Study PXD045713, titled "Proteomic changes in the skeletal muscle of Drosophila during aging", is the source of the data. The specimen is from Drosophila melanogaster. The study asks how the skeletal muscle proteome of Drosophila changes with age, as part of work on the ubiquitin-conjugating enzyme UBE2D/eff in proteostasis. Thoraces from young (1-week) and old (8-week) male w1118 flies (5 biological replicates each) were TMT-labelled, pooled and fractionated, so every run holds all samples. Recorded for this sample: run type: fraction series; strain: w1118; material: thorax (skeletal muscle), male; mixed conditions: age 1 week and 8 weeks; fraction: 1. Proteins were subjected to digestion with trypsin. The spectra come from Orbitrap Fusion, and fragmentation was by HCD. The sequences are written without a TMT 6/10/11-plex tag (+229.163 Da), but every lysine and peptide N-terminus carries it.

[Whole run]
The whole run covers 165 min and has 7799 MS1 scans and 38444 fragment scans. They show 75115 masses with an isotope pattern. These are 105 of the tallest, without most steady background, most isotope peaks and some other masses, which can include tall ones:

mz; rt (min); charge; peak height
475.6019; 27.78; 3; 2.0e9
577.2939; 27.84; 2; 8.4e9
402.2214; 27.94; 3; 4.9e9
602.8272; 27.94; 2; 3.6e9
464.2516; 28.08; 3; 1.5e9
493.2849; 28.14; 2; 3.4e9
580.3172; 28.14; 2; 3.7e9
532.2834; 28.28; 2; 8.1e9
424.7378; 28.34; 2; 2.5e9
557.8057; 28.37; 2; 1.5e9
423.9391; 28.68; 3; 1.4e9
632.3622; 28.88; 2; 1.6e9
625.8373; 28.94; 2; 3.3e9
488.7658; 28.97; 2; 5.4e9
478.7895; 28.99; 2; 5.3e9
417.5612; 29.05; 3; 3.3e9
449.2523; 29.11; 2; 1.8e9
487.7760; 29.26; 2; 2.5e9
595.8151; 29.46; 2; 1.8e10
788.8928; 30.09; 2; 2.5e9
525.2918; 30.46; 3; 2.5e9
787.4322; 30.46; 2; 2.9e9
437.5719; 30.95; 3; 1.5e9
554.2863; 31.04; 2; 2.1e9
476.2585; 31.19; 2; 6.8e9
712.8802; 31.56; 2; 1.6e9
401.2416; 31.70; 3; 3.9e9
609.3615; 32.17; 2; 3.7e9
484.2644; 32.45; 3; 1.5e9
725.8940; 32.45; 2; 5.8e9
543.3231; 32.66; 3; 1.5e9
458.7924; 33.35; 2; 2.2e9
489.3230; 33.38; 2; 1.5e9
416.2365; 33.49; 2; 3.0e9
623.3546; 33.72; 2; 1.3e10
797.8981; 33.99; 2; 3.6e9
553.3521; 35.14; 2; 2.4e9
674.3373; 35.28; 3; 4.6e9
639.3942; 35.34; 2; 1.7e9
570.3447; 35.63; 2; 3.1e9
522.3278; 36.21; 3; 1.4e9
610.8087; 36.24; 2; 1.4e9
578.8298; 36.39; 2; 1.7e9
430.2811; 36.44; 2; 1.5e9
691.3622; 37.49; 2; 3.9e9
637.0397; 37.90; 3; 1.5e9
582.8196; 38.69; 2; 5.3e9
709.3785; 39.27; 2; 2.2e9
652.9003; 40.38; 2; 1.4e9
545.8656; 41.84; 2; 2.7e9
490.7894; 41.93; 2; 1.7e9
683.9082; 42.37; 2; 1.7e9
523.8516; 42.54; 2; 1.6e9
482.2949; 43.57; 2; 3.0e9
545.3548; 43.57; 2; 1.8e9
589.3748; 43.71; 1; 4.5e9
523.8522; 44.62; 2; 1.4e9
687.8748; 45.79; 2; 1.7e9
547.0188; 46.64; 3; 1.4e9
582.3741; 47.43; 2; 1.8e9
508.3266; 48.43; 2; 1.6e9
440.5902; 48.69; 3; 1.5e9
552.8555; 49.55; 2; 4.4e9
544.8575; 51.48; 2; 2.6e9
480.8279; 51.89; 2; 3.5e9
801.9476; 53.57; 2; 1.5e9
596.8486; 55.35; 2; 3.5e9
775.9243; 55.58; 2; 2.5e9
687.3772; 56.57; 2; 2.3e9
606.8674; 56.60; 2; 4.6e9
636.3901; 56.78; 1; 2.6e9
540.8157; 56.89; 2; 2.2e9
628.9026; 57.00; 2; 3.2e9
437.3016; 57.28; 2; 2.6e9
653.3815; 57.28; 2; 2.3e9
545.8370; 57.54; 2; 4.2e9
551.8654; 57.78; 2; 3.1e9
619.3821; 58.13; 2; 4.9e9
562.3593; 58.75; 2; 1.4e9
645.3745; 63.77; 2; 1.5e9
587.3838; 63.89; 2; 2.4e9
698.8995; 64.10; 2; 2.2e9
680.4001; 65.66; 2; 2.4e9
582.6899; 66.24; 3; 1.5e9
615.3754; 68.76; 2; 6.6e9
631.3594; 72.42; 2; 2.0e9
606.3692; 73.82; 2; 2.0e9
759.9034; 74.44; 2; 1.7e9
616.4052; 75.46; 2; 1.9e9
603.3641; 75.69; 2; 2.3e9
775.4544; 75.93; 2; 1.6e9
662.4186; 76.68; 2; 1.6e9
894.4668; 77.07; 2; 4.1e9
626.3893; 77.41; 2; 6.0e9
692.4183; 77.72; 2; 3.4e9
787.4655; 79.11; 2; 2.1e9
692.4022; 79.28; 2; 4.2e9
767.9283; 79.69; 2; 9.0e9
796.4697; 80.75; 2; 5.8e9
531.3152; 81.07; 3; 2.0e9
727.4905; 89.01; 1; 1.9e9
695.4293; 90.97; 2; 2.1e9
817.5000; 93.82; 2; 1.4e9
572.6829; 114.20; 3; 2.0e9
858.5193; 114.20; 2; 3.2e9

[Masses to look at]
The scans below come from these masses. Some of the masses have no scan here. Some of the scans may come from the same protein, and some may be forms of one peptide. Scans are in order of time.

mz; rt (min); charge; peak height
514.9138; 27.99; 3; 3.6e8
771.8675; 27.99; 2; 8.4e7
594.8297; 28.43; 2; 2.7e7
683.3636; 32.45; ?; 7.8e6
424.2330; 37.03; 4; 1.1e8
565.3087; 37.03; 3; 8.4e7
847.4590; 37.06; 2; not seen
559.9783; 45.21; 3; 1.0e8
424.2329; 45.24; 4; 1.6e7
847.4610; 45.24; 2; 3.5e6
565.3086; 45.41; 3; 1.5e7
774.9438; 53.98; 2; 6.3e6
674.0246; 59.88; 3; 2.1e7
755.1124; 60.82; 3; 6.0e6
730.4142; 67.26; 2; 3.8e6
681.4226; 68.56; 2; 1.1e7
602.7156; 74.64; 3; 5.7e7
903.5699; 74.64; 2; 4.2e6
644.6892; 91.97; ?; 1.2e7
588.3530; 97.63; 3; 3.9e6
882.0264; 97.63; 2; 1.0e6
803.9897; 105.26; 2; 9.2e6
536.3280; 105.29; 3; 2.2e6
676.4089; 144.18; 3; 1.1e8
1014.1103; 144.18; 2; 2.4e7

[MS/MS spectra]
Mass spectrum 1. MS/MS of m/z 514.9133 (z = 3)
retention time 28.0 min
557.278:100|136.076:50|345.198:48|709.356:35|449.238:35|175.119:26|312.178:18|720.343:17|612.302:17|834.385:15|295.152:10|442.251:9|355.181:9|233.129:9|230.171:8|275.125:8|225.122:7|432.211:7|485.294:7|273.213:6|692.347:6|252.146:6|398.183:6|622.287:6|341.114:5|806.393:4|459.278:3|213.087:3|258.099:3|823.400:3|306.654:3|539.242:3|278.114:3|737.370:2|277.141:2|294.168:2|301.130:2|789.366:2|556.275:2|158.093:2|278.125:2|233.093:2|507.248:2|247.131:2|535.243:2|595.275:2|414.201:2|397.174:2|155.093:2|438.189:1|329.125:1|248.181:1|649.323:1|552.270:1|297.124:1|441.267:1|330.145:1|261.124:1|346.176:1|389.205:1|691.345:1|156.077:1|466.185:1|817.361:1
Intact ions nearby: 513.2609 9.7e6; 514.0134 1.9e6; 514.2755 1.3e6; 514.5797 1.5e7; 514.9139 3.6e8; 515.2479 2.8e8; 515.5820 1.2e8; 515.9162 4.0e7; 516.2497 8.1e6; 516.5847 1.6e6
Candidate: DPDYNPYHHR
Probability correct: 99%
From: GH17693p (CG7888-RB, D3DME7)
Assignments: 557.278 is b3, 136.076 is immonium Y, 345.198 is b1, 709.356 is y5, 449.238 is y3, 175.119 is y1, 312.178 is y2, 720.343 is b4, 612.302 is y4, 834.385 is b5, 295.152 is y2-NH3, 442.251 is b2, 355.181 is y5 2+, 233.129 is PY-CO internal, 230.171 is cleaved tag, 275.125 is HH internal, 225.122 is y3 2+, 432.211 is y3-NH3, 692.347 is a4, 398.183 is PYH internal, 806.393 is a5, 213.087 is PD internal, 823.400 is y6, 306.654 is y4 2+, 278.114 is YN internal, 294.168 is y2-H2O, 301.130 is YH internal, 158.093 is y1-NH3, 247.131 is HH-CO internal, 535.243 is PYHH internal, 595.275 is y4-NH3, 438.189 is YHH internal, 261.124 is PY internal, 817.361 is b5-NH3

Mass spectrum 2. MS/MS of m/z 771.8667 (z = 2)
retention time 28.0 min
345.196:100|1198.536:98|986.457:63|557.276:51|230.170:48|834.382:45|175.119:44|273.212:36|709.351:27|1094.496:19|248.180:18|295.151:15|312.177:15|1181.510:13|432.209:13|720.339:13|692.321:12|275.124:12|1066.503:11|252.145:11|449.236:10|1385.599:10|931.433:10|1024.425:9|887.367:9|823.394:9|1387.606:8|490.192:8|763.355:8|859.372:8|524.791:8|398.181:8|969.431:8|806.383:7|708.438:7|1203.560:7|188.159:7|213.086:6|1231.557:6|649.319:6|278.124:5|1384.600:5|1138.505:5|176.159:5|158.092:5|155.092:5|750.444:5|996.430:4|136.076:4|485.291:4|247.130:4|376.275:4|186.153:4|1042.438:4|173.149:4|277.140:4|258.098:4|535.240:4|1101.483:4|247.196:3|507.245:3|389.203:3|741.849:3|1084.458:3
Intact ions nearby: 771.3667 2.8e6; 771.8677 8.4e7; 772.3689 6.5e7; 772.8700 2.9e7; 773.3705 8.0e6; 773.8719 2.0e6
Same neutral mass as scan 1, at another charge and at about the same time. The peaks in common include that scan's b3, b4, b5, y1, y2, y3, y5 and y6.
Candidate: DPDYNPYHHR
Probability correct: 99%
From: GH17693p (CG7888-RB, D3DME7)
Assignments: 345.196 is b1, 1198.536 is y9, 986.457 is y7, 557.276 is b3, 230.170 is cleaved tag, 834.382 is b5, 175.119 is y1, 709.351 is y5, 1094.496 is b7, 295.151 is y2-NH3, 312.177 is y2, 1181.510 is y9-NH3, 432.209 is y3-NH3, 720.339 is b4, 692.321 is y5-NH3, 275.124 is HH internal, 1066.503 is a7, 449.236 is y3, 931.433 is b6, 823.394 is y6, 490.192 is PDYN internal, 763.355 is parent-NH3 2+, 398.181 is PYH internal, 969.431 is y7-NH3, 806.383 is a5, 1203.560 is a8, 213.086 is PD internal, 1231.557 is b8, 158.092 is y1-NH3, 136.076 is immonium Y, 247.130 is HH-CO internal, 535.240 is PYHH internal, 1101.483 is y8, 1084.458 is y8-NH3

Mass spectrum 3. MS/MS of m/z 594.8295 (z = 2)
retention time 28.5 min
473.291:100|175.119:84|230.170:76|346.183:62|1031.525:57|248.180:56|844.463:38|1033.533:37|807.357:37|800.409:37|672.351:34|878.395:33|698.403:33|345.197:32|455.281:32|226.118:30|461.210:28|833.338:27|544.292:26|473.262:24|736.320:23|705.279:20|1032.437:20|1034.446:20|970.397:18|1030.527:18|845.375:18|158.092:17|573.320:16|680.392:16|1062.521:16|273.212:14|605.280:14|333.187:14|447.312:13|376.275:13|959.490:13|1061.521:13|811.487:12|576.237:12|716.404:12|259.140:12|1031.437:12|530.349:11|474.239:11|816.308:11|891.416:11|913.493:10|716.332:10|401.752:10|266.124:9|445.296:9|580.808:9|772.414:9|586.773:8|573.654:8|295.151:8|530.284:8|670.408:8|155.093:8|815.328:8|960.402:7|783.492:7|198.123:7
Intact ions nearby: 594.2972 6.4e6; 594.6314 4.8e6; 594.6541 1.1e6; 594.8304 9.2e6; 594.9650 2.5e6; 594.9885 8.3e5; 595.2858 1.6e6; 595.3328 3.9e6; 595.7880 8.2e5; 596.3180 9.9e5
Candidate: DQAQQLTR
Probability correct: 99%
From: Protein nervous wreck (nwk, X2JAU8)
Assignments: 175.119 is y1, 230.170 is cleaved tag, 844.463 is y7, 800.409 is b5, 672.351 is b4, 345.197 is b1, 544.292 is b3, 158.092 is y1-NH3, 716.404 is y6, 259.140 is y2-NH3, 913.493 is b6, 772.414 is a5

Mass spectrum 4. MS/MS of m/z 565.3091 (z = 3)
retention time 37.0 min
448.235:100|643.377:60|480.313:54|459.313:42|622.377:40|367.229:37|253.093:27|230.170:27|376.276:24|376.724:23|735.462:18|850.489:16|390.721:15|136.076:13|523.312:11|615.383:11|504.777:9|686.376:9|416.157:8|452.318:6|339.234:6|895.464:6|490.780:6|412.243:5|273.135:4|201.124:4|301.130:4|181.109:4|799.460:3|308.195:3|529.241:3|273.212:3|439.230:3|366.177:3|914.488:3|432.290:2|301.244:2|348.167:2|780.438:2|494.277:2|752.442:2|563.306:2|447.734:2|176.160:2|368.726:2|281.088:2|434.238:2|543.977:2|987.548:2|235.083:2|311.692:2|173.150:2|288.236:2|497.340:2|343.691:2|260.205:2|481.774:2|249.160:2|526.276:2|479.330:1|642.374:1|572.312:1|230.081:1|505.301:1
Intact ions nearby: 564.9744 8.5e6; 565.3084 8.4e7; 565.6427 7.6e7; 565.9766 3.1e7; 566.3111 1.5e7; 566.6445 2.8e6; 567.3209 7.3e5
Candidate: HLYHDLYM[Oxidation]K
Probability correct: 99%
From: Large ribosomal subunit protein eL19 (RpL19, P36241)
Assignments: 448.235 is b5 2+, 643.377 is b3, 480.313 is b2, 459.313 is y2-CH4SO, 622.377 is y3-CH4SO, 367.229 is b1, 253.093 is HD internal, 230.170 is cleaved tag, 376.276 is y1, 735.462 is y4-CH4SO, 850.489 is y5-CH4SO, 390.721 is b4 2+, 136.076 is immonium Y, 523.312 is y2, 615.383 is a3, 504.777 is b6 2+, 686.376 is y3, 416.157 is YHD internal, 452.318 is a2, 339.234 is a1, 895.464 is b5, 273.135 is YH-CO internal, 301.130 is YH internal, 799.460 is y4, 529.241 is LYHD internal, 439.230 is b5-H2O 2+, 366.177 is HDL internal, 914.488 is y5, 780.438 is b4, 494.277 is y6-CH4SO 2+, 752.442 is a4, 543.977 is parent-CH4SO 3+, 987.548 is y6-CH4SO, 311.692 is y3-CH4SO 2+, 343.691 is y3 2+, 526.276 is y6 2+, 505.301 is y2-H2O

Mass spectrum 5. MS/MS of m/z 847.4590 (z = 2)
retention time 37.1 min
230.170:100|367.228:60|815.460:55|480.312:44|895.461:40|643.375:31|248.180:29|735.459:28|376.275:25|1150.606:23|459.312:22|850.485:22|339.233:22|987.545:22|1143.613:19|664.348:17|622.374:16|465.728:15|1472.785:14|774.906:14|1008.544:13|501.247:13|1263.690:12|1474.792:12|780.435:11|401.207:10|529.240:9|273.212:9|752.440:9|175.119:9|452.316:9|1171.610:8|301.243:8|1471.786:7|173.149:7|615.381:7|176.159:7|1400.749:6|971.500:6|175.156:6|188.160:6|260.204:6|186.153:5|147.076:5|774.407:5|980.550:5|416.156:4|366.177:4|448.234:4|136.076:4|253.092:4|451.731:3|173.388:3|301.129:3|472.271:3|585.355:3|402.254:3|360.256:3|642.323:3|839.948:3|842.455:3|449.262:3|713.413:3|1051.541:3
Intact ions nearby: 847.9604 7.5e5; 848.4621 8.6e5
Same neutral mass as scan 4, at another charge and at about the same time. Shared peaks include that scan's b1, b2, b3, b4, b5, b5 2+ and y1.
Candidate: HLYHDLYM[Oxidation]K
Probability correct: 99%
From: Large ribosomal subunit protein eL19 (RpL19, P36241)
Assignments: 230.170 is cleaved tag, 367.228 is b1, 815.460 is parent-CH4SO 2+, 480.312 is b2, 895.461 is b5, 643.375 is b3, 735.459 is y4-CH4SO, 376.275 is y1, 1150.606 is y7-CH4SO, 459.312 is y2-CH4SO, 850.485 is y5-CH4SO, 339.233 is a1, 987.545 is y6-CH4SO, 1143.613 is a7, 664.348 is y8 2+, 622.374 is y3-CH4SO, 1008.544 is b6, 1263.690 is y8-CH4SO, 780.435 is b4, 529.240 is LYHD internal, 752.440 is a4, 452.316 is a2, 1171.610 is b7, 615.381 is a3, 980.550 is a6, 416.156 is YHD internal, 366.177 is HDL internal, 448.234 is b5 2+, 136.076 is immonium Y, 1051.541 is y6

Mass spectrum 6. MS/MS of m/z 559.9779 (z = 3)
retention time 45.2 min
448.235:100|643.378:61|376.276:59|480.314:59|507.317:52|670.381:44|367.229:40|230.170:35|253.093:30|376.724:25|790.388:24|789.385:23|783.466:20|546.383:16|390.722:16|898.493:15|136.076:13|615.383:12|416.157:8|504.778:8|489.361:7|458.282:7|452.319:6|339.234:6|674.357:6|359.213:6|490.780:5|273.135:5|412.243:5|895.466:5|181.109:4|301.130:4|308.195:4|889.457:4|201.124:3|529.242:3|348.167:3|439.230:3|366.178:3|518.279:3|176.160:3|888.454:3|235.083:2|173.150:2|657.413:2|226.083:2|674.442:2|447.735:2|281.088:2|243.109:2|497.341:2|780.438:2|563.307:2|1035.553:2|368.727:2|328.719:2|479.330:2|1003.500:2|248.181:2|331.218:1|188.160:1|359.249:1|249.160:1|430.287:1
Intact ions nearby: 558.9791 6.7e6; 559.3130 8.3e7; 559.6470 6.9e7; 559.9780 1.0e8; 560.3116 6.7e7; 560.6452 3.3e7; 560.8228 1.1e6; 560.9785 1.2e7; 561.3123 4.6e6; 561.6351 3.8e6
Compared with scan 5, this peptide measures about 15.99 Da lighter. The peaks in common include that scan's b1, b2, b3, b4, b5, b5 2+ and y1. Shifted by that mass: that scan's y6 to 1035.553.
Candidate: HLYHDLYMK
Probability correct: 99%
From: Large ribosomal subunit protein eL19 (RpL19, P36241)
Assignments: 448.235 is b5 2+, 643.378 is b3, 376.276 is y1, 480.314 is b2, 507.317 is y2, 670.381 is y3, 367.229 is b1, 230.170 is cleaved tag, 253.093 is HD internal, 783.466 is y4, 390.722 is b4 2+, 898.493 is y5, 136.076 is immonium Y, 615.383 is a3, 416.157 is YHD internal, 504.778 is b6 2+, 452.319 is a2, 339.234 is a1, 273.135 is YH-CO internal, 895.466 is b5, 301.130 is YH internal, 529.242 is LYHD internal, 439.230 is b5-H2O 2+, 366.178 is HDL internal, 518.279 is y6 2+, 780.438 is b4, 1035.553 is y6, 359.249 is y1-NH3
Further peaks fit a co-eluting peptide: EVTDDVNQGLK, charge 3, m/z 559.31; its peaks: 458.282 is b2, 489.361 is y2, 546.383 is y3, 674.357 is b4, 674.442 is y4, 789.385 is b5, 888.454 is b6

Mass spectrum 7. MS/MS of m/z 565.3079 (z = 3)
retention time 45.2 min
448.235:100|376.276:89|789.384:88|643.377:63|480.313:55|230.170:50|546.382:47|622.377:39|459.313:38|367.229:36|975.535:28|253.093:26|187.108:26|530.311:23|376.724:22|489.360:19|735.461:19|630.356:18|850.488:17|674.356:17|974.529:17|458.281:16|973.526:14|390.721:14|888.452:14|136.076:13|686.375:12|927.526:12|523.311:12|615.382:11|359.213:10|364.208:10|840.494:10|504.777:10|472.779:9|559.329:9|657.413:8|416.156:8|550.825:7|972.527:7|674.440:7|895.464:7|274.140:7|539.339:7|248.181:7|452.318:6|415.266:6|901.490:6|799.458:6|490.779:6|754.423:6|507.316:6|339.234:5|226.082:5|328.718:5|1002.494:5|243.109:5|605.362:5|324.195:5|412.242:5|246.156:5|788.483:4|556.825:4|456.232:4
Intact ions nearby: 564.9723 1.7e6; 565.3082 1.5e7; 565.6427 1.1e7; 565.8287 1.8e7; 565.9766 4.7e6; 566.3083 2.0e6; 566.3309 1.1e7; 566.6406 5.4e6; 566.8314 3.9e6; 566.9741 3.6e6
Same neutral mass as scan 5, in a different charge state, but 8 min later. Recurring here: scan 5's b1, b2, b3, b5, b5 2+ and y1.
Candidate: HLYHDLYM[Oxidation]K
Probability correct: 99%
From: Large ribosomal subunit protein eL19 (RpL19, P36241)
Assignments: 448.235 is b5 2+, 376.276 is y1, 643.377 is b3, 480.313 is b2, 230.170 is cleaved tag, 622.377 is y3-CH4SO, 459.313 is y2-CH4SO, 367.229 is b1, 735.461 is y4-CH4SO, 850.488 is y5-CH4SO, 390.721 is b4 2+, 136.076 is immonium Y, 686.375 is y3, 523.311 is y2, 615.382 is a3, 504.777 is b6 2+, 416.156 is YHD internal, 895.464 is b5, 452.318 is a2, 799.458 is y4, 339.234 is a1

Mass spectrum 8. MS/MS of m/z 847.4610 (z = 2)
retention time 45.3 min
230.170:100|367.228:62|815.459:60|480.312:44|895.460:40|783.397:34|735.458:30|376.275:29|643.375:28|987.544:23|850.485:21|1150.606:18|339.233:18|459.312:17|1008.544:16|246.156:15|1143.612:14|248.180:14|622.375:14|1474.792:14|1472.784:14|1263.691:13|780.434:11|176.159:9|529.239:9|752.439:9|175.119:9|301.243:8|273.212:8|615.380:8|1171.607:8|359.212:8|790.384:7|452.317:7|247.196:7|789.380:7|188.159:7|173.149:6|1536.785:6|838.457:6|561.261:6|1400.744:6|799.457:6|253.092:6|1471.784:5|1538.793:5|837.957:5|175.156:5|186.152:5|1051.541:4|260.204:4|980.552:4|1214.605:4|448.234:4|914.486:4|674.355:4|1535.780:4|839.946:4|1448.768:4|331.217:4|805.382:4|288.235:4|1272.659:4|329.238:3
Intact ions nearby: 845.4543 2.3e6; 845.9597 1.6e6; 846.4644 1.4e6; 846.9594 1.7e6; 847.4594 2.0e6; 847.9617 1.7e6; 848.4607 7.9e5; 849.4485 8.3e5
The same neutral mass as scan 4, at another charge, but 8 min later. Shared peaks include scan 4's b2, b3, b4, b5, b5 2+, y1, y4 and y5.
Candidate: HLYHDLYM[Oxidation]K
Probability correct: 99%
From: Large ribosomal subunit protein eL19 (RpL19, P36241)
Assignments: 230.170 is cleaved tag, 367.228 is b1, 815.459 is parent-CH4SO 2+, 480.312 is b2, 895.460 is b5, 735.458 is y4-CH4SO, 376.275 is y1, 643.375 is b3, 987.544 is y6-CH4SO, 850.485 is y5-CH4SO, 1150.606 is y7-CH4SO, 339.233 is a1, 459.312 is y2-CH4SO, 1008.544 is b6, 1143.612 is a7, 622.375 is y3-CH4SO, 1263.691 is y8-CH4SO, 780.434 is b4, 529.239 is LYHD internal, 752.439 is a4, 615.380 is a3, 1171.607 is b7, 452.317 is a2, 838.457 is parent-H2O 2+, 799.457 is y4, 1051.541 is y6, 980.552 is a6, 1214.605 is y7, 448.234 is b5 2+, 914.486 is y5

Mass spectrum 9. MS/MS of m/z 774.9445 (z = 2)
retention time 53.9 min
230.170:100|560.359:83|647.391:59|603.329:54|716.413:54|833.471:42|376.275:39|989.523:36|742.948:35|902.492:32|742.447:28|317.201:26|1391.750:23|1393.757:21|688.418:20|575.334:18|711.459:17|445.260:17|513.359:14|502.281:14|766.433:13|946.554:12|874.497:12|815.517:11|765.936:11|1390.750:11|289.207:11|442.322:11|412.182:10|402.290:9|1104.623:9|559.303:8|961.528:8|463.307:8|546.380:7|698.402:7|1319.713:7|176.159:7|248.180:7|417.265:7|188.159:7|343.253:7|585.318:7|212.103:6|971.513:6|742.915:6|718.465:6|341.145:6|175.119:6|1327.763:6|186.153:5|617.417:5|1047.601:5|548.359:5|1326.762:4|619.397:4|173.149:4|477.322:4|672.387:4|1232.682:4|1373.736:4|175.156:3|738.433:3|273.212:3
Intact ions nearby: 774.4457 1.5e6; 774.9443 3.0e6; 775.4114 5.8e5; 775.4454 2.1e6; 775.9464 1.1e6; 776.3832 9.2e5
Candidate: SQGTIWSPSK
Probability correct: 99%
From: Probable deoxyhypusine synthase (CG8005, Q9VSF4)
Assignments: 230.170 is cleaved tag, 560.359 is y3, 647.391 is y4, 603.329 is b4, 716.413 is b5, 833.471 is y5, 376.275 is y1, 989.523 is b7, 902.492 is b6, 317.201 is b1, 688.418 is a5, 575.334 is a4, 445.260 is b2, 502.281 is b3, 766.433 is parent-NH3 2+, 946.554 is y6, 874.497 is a6, 765.936 is parent-H2O 2+, 289.207 is a1, 1104.623 is y8, 961.528 is a7, 463.307 is y2, 698.402 is b5-H2O, 417.265 is a2, 585.318 is b4-H2O, 971.513 is b7-H2O, 1047.601 is y7, 1232.682 is y9

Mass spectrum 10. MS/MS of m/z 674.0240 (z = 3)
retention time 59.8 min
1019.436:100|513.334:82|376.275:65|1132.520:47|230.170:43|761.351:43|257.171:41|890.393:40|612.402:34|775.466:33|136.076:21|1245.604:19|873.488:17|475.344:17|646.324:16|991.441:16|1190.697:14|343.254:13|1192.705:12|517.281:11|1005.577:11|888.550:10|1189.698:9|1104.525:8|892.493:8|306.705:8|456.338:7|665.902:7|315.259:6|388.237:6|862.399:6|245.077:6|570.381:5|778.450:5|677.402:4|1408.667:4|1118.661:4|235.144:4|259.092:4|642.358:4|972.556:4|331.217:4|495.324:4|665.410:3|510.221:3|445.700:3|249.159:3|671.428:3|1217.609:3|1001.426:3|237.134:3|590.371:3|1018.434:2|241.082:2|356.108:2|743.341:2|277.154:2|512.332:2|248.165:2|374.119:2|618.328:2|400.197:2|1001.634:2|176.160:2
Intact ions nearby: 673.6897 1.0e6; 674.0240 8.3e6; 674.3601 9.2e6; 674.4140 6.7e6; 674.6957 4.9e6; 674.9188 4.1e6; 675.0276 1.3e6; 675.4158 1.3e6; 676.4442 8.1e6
Candidate: TGEEDEELLYVHK
Probability correct: 99%
From: E3 SUMO-protein ligase RanBP2 (Nup358, A0A0B4K7J2)
Assignments: 1019.436 is b7, 513.334 is y2, 376.275 is y1, 1132.520 is b8, 230.170 is cleaved tag, 761.351 is b5, 257.171 is y2 2+, 890.393 is b6, 612.402 is y3, 775.466 is y4, 136.076 is immonium Y, 1245.604 is b9, 646.324 is b4, 991.441 is a7, 517.281 is b3, 888.550 is y5, 1104.525 is a8, 306.705 is y3 2+, 388.237 is b2, 862.399 is a6, 245.077 is ED internal, 1408.667 is b10, 259.092 is EE internal, 331.217 is b1, 495.324 is y2-H2O, 249.159 is LY-CO internal, 1217.609 is a9, 1001.426 is b7-H2O, 237.134 is VH internal, 241.082 is EE-H2O internal, 356.108 is EED-H2O internal, 743.341 is b5-H2O, 277.154 is LY internal, 374.119 is EED internal, 618.328 is a4, 400.197 is YVH internal, 1001.634 is y6
Further peaks fit a co-eluting peptide: LLNTSDVK, charge 2, m/z 674.41; its peaks: 456.338 is b2, 475.344 is y2, 570.381 is b3, 590.371 is y3, 671.428 is b4, 677.402 is y4, 778.450 is y5, 873.488 is b6, 892.493 is y6, 972.556 is b7, 1005.577 is y7

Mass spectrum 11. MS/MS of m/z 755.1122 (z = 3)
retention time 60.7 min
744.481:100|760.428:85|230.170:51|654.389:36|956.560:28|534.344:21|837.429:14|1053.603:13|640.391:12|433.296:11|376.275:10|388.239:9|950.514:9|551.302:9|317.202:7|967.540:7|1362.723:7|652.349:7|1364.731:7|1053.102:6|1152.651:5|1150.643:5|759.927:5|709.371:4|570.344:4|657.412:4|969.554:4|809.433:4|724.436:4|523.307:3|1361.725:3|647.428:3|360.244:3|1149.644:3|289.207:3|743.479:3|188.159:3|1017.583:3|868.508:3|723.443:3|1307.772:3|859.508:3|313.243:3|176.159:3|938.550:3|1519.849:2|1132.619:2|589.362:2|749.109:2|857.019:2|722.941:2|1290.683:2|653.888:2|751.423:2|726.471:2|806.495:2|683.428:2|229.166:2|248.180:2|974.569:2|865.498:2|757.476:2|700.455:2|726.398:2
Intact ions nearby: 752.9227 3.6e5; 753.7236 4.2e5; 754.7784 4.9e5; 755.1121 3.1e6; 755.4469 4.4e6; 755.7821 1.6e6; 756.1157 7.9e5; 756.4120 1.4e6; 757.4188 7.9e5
Candidate: SAYTGQLKPDPITGK
Probability correct: 99%
From: Anoctamin (Axs, O97132)
Assignments: 744.481 is y5, 760.428 is b10 2+, 230.170 is cleaved tag, 654.389 is b8 2+, 956.560 is y7, 534.344 is y3, 837.429 is b6, 433.296 is y2, 376.275 is y1, 388.239 is b2, 950.514 is b7, 551.302 is b3, 317.202 is b1, 652.349 is b4, 709.371 is b5, 570.344 is KPD internal, 657.412 is y8 2+, 809.433 is a6, 523.307 is a3, 647.428 is y4, 360.244 is a2, 289.207 is a1, 1307.772 is b8, 859.508 is y6, 938.550 is y13 2+, 1519.849 is b10, 749.109 is parent-H2O 3+, 857.019 is y12 2+, 751.423 is b10-H2O 2+, 726.471 is y5-H2O, 806.495 is y11 2+, 683.428 is LKPD internal, 865.498 is b12 2+

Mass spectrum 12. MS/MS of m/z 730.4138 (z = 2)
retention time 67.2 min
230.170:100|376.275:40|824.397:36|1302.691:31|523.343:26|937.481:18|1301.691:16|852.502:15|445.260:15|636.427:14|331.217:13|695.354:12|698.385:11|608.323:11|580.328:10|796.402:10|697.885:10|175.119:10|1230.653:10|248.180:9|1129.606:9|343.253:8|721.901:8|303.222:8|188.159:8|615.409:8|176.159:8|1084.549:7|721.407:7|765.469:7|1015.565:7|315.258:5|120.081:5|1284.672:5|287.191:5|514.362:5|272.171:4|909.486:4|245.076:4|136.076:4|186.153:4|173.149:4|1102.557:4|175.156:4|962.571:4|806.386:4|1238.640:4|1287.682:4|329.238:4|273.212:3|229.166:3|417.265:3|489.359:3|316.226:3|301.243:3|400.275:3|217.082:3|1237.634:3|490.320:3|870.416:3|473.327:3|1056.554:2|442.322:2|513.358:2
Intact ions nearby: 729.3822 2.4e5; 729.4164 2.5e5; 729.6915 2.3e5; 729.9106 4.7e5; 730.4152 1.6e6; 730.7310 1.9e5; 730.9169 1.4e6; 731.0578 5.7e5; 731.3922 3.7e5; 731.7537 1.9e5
Candidate: TNYSEIFK
Probability correct: 99%
From: RE45833p (Fundc1, Q9VL16)
Assignments: 230.170 is cleaved tag, 376.275 is y1, 824.397 is b5, 523.343 is y2, 937.481 is b6, 852.502 is y5, 445.260 is b2, 636.427 is y3, 331.217 is b1, 695.354 is b4, 608.323 is b3, 580.328 is a3, 796.402 is a5, 1129.606 is y7, 721.901 is parent-NH3 2+, 303.222 is a1, 1084.549 is b7, 721.407 is parent-H2O 2+, 765.469 is y4, 1015.565 is y6, 120.081 is immonium F, 909.486 is a6, 136.076 is immonium Y, 806.386 is b5-H2O, 417.265 is a2, 217.082 is SE internal, 1056.554 is a7

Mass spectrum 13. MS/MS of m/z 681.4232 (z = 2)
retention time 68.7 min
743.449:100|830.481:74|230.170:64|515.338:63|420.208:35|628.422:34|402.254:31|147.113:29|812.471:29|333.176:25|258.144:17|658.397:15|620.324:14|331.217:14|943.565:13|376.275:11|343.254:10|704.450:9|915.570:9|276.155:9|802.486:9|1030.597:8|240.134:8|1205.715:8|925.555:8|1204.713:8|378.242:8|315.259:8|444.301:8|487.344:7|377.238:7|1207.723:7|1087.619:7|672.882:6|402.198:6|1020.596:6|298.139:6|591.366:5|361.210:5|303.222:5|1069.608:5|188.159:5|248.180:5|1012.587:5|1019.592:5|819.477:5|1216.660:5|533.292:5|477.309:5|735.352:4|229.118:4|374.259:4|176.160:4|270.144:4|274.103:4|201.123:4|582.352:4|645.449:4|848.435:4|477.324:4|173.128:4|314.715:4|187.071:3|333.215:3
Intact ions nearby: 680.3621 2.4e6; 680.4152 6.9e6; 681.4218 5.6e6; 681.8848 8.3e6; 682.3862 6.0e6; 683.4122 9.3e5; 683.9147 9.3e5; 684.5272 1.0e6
Candidate: LTVDLNTK
Probability correct: 90%
From: Myosin heavy chain 95F (jar, Q01989)
Assignments: 230.170 is cleaved tag, 658.397 is b4, 376.275 is y1, 343.254 is b1, 704.450 is y4, 315.259 is a1, 444.301 is b2, 1020.596 is y7 isotope, 591.366 is y3, 1019.592 is y7, 819.477 is y5, 477.324 is y2

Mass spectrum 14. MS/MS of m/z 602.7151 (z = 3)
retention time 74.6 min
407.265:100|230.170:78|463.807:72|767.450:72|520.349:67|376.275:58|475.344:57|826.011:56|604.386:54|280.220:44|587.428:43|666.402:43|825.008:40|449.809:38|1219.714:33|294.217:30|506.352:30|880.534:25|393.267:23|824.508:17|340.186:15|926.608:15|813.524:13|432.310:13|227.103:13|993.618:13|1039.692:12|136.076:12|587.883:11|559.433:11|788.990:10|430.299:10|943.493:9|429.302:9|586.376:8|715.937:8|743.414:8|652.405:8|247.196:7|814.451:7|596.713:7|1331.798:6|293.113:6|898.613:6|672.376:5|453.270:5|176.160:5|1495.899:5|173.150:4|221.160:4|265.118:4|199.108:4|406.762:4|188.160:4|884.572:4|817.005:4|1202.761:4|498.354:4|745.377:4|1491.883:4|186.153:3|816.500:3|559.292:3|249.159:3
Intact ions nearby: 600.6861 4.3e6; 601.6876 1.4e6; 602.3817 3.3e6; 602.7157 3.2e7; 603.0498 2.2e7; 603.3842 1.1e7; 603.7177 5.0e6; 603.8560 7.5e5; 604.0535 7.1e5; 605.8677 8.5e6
Candidate: KPELLYEVK
Probability correct: 99%
From: 6-pyruvoyl tetrahydrobiopterin synthase (pr, P48611)
Assignments: 407.265 is b3 2+, 230.170 is cleaved tag, 463.807 is b4 2+, 767.450 is y4, 520.349 is b5 2+, 376.275 is y1, 475.344 is y2, 604.386 is y3, 587.428 is b1, 666.402 is b7 2+, 1219.714 is y8, 294.217 is b1 2+, 880.534 is y5, 340.186 is PEL internal, 926.608 is b4, 813.524 is b3, 227.103 is PE internal, 993.618 is y6, 1039.692 is b5, 136.076 is immonium Y, 559.433 is a1, 586.376 is y3-H2O, 715.937 is b8 2+, 596.713 is parent-H2O 3+, 1331.798 is b7, 293.113 is YE internal, 898.613 is a4, 453.270 is PELL internal, 265.118 is YE-CO internal, 199.108 is PE-CO internal, 1202.761 is b6, 745.377 is PELLYE internal

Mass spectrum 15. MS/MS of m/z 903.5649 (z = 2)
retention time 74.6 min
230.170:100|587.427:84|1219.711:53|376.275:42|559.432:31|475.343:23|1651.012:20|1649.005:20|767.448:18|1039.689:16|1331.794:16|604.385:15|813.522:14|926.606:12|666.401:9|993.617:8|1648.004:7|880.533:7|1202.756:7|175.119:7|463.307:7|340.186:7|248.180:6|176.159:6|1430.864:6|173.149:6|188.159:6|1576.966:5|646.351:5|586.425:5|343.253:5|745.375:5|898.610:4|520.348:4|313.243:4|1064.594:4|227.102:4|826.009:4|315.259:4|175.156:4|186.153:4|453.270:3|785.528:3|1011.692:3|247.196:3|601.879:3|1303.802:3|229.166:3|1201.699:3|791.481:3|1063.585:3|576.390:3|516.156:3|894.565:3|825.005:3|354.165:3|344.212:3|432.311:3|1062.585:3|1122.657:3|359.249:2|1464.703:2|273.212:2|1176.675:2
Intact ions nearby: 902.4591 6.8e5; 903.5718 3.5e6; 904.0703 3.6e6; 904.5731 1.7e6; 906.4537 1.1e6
Same neutral mass as scan 14, in a different charge state and at about the same time. Shared peaks include that scan's b7 2+, y1, y2, y3, y4, y5, y6 and y8.
Candidate: KPELLYEVK
Probability correct: 90%
From: 6-pyruvoyl tetrahydrobiopterin synthase (pr, P48611)
Assignments: 230.170 is cleaved tag, 587.427 is b1, 1219.711 is y8, 376.275 is y1, 559.432 is a1, 475.343 is y2, 767.448 is y4, 1039.689 is b5, 1331.794 is b7, 604.385 is y3, 813.522 is b3, 926.606 is b4, 666.401 is b7 2+, 993.617 is y6, 880.533 is y5, 1202.756 is b6, 340.186 is PEL internal, 1430.864 is b8, 745.375 is PELLYE internal, 898.610 is a4, 520.348 is b5 2+, 227.102 is PE internal, 453.270 is PELL internal, 785.528 is a3, 1011.692 is a5, 601.879 is b6 2+, 1303.802 is a7, 1201.699 is y8-H2O, 894.565 is parent-H2O 2+, 1122.657 is y7, 359.249 is y1-NH3

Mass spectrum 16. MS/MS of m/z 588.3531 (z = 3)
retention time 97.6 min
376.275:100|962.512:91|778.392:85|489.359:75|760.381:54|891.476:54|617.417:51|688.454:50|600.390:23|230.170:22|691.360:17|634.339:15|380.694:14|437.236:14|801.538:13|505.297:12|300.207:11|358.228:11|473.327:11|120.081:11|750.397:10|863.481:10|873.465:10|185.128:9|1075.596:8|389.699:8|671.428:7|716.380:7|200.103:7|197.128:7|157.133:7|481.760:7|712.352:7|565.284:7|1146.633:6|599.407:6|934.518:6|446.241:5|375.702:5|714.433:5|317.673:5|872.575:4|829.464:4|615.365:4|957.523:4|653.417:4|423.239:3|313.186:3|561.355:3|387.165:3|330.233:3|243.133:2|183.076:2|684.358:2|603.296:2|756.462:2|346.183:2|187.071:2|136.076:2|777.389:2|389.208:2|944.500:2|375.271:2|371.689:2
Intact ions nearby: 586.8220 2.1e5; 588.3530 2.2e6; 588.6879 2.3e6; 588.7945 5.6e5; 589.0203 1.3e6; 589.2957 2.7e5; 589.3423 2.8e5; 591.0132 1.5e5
Candidate: QFEGSLALAQLK
Probability correct: 99%
From: Myosin heavy chain 95F (jar, Q01989)
Assignments: 376.275 is y1, 962.512 is b7, 778.392 is b5, 489.359 is y2, 760.381 is b5-H2O, 891.476 is b6, 617.417 is y3, 688.454 is y4, 600.390 is y3-NH3, 230.170 is cleaved tag, 691.360 is b4, 634.339 is b3, 801.538 is y5, 505.297 is b2, 358.228 is b1, 120.081 is immonium F, 750.397 is a5, 863.481 is a6, 873.465 is b6-H2O, 185.128 is LA internal, 1075.596 is b8, 671.428 is y4-NH3, 200.103 is AQ internal, 157.133 is LA-CO internal, 1146.633 is b9, 599.407 is y3-H2O, 934.518 is a7, 872.575 is y6, 313.186 is LAQ internal, 330.233 is a1, 187.071 is EG internal, 944.500 is b7-H2O

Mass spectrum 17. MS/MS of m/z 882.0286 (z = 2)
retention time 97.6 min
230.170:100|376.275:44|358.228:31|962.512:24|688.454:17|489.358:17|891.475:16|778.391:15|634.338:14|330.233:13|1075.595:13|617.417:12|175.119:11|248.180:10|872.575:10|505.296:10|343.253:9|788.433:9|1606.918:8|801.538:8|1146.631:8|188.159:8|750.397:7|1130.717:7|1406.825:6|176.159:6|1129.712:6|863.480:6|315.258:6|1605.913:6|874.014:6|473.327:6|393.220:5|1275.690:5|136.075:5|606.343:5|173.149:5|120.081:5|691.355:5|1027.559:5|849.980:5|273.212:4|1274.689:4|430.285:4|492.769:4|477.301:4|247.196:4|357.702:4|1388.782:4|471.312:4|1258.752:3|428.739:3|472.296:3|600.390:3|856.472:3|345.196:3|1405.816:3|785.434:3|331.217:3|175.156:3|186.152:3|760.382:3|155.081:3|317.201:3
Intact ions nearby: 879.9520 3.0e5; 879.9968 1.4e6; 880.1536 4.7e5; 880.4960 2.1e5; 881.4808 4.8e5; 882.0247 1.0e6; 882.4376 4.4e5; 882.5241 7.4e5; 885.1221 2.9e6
The same neutral mass as scan 16, at another charge and at about the same time. Shared peaks include scan 16's b8, b9, y1, y2, y3, y4, y5 and y6.
Candidate: QFEGSLALAQLK
Probability correct: 99%
From: Myosin heavy chain 95F (jar, Q01989)
Assignments: 230.170 is cleaved tag, 376.275 is y1, 358.228 is b1, 962.512 is b7, 688.454 is y4, 489.358 is y2, 891.475 is b6, 778.391 is b5, 634.338 is b3, 330.233 is a1, 1075.595 is b8, 617.417 is y3, 872.575 is y6, 505.296 is b2, 801.538 is y5, 1146.631 is b9, 750.397 is a5, 1130.717 is y9 isotope, 1129.712 is y9, 863.480 is a6, 1275.690 is b10 isotope, 606.343 is a3, 120.081 is immonium F, 691.355 is b4, 1274.689 is b10, 477.301 is a2, 1388.782 is y11-NH3, 1258.752 is y10, 600.390 is y3-NH3, 1405.816 is y11, 760.382 is b5-H2O

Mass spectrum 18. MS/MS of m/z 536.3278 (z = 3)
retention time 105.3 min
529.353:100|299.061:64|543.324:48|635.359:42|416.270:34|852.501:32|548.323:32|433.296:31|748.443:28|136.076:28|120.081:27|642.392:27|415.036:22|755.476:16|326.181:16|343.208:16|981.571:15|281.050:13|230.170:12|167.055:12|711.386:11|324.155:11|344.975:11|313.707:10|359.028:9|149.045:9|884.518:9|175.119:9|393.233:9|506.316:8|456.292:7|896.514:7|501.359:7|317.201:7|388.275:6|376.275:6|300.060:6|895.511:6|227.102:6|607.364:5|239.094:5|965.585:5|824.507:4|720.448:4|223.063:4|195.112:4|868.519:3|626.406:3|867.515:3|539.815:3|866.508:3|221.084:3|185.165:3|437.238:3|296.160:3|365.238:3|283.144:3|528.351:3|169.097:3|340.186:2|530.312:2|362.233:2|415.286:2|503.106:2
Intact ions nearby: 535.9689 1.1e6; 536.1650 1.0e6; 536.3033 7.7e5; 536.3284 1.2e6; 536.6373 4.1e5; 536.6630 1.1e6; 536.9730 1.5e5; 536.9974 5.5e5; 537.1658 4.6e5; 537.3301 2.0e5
Candidate: SVLPPELVSLPAR
Probability correct: 99%
From: Myosin heavy chain 95F (jar, Q01989)
Assignments: 529.353 is b3, 543.324 is y5, 416.270 is b2, 852.501 is b6, 642.392 is y6, 755.476 is y7, 326.181 is y3-NH3, 343.208 is y3, 981.571 is y9, 230.170 is cleaved tag, 324.155 is PPE internal, 884.518 is y8, 175.119 is y1, 456.292 is y4, 501.359 is a3, 317.201 is b1, 388.275 is a2, 227.102 is PE internal, 965.585 is b7, 824.507 is a6, 195.112 is PP internal, 868.519 is y8-H2O 2nd isotope, 626.406 is b4, 867.515 is y8-H2O isotope, 539.815 is y10 2+, 866.508 is y8-H2O, 437.238 is LPPE internal, 169.097 is PA internal, 340.186 is PEL internal

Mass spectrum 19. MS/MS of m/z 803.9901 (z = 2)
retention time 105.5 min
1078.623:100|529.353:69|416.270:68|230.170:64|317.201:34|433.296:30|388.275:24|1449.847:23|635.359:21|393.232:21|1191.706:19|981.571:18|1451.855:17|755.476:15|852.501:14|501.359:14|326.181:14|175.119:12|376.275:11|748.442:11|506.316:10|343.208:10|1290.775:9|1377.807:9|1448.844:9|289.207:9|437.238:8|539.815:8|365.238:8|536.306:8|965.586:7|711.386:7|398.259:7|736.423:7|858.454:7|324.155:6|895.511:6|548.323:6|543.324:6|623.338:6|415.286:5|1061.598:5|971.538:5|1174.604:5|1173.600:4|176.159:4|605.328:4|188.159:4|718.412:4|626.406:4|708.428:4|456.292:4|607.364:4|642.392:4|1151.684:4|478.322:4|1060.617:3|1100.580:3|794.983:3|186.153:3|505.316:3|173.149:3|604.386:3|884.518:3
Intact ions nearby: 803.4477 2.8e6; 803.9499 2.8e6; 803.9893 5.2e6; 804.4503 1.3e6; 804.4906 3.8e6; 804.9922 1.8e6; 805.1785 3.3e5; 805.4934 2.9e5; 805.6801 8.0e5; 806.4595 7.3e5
The same neutral mass as scan 18, in a different charge state and at about the same time. Recurring here: that scan's y3, y4, y5, y6, y7, y8, y9 and y10 2+.
Candidate: SVLPPELVSLPAR
Probability correct: 99%
From: Myosin heavy chain 95F (jar, Q01989)
Assignments: 1078.623 is y10, 529.353 is b3, 416.270 is b2, 230.170 is cleaved tag, 317.201 is b1, 388.275 is a2, 1191.706 is y11, 981.571 is y9, 755.476 is y7, 852.501 is b6, 501.359 is a3, 326.181 is y3-NH3, 175.119 is y1, 343.208 is y3, 1290.775 is y12, 289.207 is a1, 437.238 is LPPE internal, 539.815 is y10 2+, 536.306 is PPELV internal, 965.586 is b7, 398.259 is b2-H2O, 324.155 is PPE internal, 543.324 is y5, 623.338 is PPELVS internal, 1061.598 is y10-NH3, 626.406 is b4, 456.292 is y4, 642.392 is y6, 1151.684 is b9, 1060.617 is y10-H2O, 794.983 is parent-H2O 2+, 884.518 is y8
Further peaks fit a co-eluting peptide: YIELFYDGK, charge 2, m/z 803.45; its peaks: 376.275 is y1, 433.296 is y2, 506.316 is b2, 548.323 is y3, 635.359 is b3, 711.386 is y4, 748.442 is b4, 858.454 is y5, 895.511 is b5, 971.538 is y6, 1100.580 is y7, 1173.600 is b7

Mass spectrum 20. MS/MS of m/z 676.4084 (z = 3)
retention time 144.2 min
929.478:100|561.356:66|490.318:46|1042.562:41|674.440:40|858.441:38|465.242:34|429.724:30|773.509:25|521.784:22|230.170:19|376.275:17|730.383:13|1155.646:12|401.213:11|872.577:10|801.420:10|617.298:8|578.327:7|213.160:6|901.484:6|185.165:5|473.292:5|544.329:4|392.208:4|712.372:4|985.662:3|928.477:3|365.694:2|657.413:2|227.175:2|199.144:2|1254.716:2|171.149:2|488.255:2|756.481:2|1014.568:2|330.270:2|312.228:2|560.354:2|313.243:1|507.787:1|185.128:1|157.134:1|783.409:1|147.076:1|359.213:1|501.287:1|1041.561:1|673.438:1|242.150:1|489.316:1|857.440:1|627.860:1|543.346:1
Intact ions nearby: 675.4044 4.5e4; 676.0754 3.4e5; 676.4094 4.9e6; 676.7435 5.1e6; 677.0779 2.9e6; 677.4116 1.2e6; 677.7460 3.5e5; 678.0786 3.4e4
Candidate: EEELAGAILVVLANK
Probability correct: 99%
From: ADP-ribosylation factor-like protein 1 (Arl1, P25160)
Assignments: 929.478 is b7, 561.356 is y3, 490.318 is y2, 1042.562 is b8, 674.440 is y4, 858.441 is b6, 773.509 is y5, 230.170 is cleaved tag, 376.275 is y1, 730.383 is b4, 1155.646 is b9, 872.577 is y6, 801.420 is b5, 617.298 is b3, 213.160 is LV internal, 901.484 is a7, 185.165 is LV-CO internal, 473.292 is y2-NH3, 544.329 is y3-NH3, 712.372 is b4-H2O, 985.662 is y7, 657.413 is y4-NH3, 227.175 is IL internal, 199.144 is VV internal, 1254.716 is b10, 171.149 is VV-CO internal, 488.255 is b2, 756.481 is y5-NH3, 1014.568 is a8, 312.228 is LVV internal, 185.128 is LA internal, 157.134 is LA-CO internal, 783.409 is b5-H2O, 359.213 is b1, 242.150 is LAG internal, 543.346 is y3-H2O

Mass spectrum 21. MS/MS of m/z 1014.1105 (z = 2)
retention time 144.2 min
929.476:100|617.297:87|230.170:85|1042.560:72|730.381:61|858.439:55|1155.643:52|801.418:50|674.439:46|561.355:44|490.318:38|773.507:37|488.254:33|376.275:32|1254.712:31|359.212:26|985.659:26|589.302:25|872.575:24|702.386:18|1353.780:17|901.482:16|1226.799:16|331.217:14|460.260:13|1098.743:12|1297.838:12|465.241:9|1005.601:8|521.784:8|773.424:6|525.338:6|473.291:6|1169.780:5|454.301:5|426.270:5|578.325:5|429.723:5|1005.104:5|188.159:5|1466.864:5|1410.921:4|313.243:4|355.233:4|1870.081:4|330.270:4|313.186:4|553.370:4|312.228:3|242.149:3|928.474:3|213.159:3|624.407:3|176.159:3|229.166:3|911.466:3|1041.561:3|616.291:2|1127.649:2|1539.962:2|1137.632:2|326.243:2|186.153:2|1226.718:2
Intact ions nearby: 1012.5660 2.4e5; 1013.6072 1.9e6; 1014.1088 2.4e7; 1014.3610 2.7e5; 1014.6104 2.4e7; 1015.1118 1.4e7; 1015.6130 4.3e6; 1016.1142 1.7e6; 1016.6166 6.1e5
Same neutral mass as scan 20, in a different charge state and at about the same time. The peaks in common include scan 20's b10, y1, y2, y3, y4, y5, y6 and y7.
Candidate: EEELAGAILVVLANK
Probability correct: 99%
From: ADP-ribosylation factor-like protein 1 (Arl1, P25160)
Assignments: 929.476 is b7, 617.297 is b3, 230.170 is cleaved tag, 1042.560 is b8, 730.381 is b4, 858.439 is b6, 1155.643 is b9, 801.418 is b5, 674.439 is y4, 561.355 is y3, 490.318 is y2, 773.507 is y5, 488.254 is b2, 376.275 is y1, 1254.712 is b10, 359.212 is b1, 985.659 is y7, 589.302 is a3, 872.575 is y6, 702.386 is a4, 1353.780 is b11, 901.482 is a7, 1226.799 is y10, 331.217 is a1, 460.260 is a2, 1098.743 is y8, 1297.838 is y11, 1005.601 is parent-NH3 2+, 773.424 is a5, 473.291 is y2-NH3, 1169.780 is y9, 1005.104 is parent-H2O 2+, 1466.864 is b12, 1410.921 is y12, 355.233 is GAIL internal, 313.186 is LAGA internal, 312.228 is LVV internal, 242.149 is LAG internal, 213.159 is LV internal, 911.466 is b7-H2O, 1127.649 is a9, 1539.962 is y13, 1137.632 is b9-H2O, 326.243 is ILV internal, 1226.718 is a10

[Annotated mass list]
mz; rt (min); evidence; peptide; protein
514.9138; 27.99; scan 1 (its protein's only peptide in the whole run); DPDYNPYHHR; GH17693p (D3DME7) (rests on one peptide)
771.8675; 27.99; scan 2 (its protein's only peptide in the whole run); DPDYNPYHHR; GH17693p (D3DME7) (rests on one peptide)
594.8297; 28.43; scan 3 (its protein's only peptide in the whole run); DQAQQLTR; nwk (rests on one peptide)
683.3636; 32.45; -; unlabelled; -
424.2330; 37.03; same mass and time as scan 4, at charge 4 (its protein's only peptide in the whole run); HLYHDLYM[Oxidation]K; RpL19 (rests on one peptide)
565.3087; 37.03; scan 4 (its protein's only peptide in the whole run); HLYHDLYM[Oxidation]K; RpL19 (rests on one peptide)
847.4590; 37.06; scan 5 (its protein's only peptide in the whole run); HLYHDLYM[Oxidation]K; RpL19 (rests on one peptide)
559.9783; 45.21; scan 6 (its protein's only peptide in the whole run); HLYHDLYMK; RpL19 (rests on one peptide)
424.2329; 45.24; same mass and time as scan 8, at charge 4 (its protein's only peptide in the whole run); HLYHDLYM[Oxidation]K; RpL19 (rests on one peptide)
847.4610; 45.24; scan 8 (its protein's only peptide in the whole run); HLYHDLYM[Oxidation]K; RpL19 (rests on one peptide)
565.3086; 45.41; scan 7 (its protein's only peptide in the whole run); HLYHDLYM[Oxidation]K; RpL19 (rests on one peptide)
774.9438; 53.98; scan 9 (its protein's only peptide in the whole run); SQGTIWSPSK; CG8005 (rests on one peptide)
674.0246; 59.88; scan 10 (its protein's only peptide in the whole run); TGEEDEELLYVHK; Nup358 (rests on one peptide)
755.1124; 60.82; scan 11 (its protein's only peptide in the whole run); SAYTGQLKPDPITGK; Axs (rests on one peptide)
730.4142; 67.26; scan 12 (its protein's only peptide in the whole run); TNYSEIFK; Fundc1 (rests on one peptide)
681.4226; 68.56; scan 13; LTVDLNTK; jar
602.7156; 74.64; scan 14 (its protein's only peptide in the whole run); KPELLYEVK; pr (rests on one peptide)
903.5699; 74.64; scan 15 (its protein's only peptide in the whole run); KPELLYEVK; pr (rests on one peptide)
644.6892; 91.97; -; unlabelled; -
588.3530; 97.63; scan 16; QFEGSLALAQLK; jar
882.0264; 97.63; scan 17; QFEGSLALAQLK; jar
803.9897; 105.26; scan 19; SVLPPELVSLPAR; jar
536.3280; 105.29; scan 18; SVLPPELVSLPAR; jar
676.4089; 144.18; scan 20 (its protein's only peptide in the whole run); EEELAGAILVVLANK; Arl1 (rests on one peptide)
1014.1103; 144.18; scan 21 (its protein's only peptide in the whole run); EEELAGAILVVLANK; Arl1 (rests on one peptide)

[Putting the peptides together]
- Scans 13, 16, 17, 18 and 19: 3 peptides of Myosin heavy chain 95F (jar, Q01989). These scans cover residues 674-685, 715-727 and 905-912 of its 1253 residues.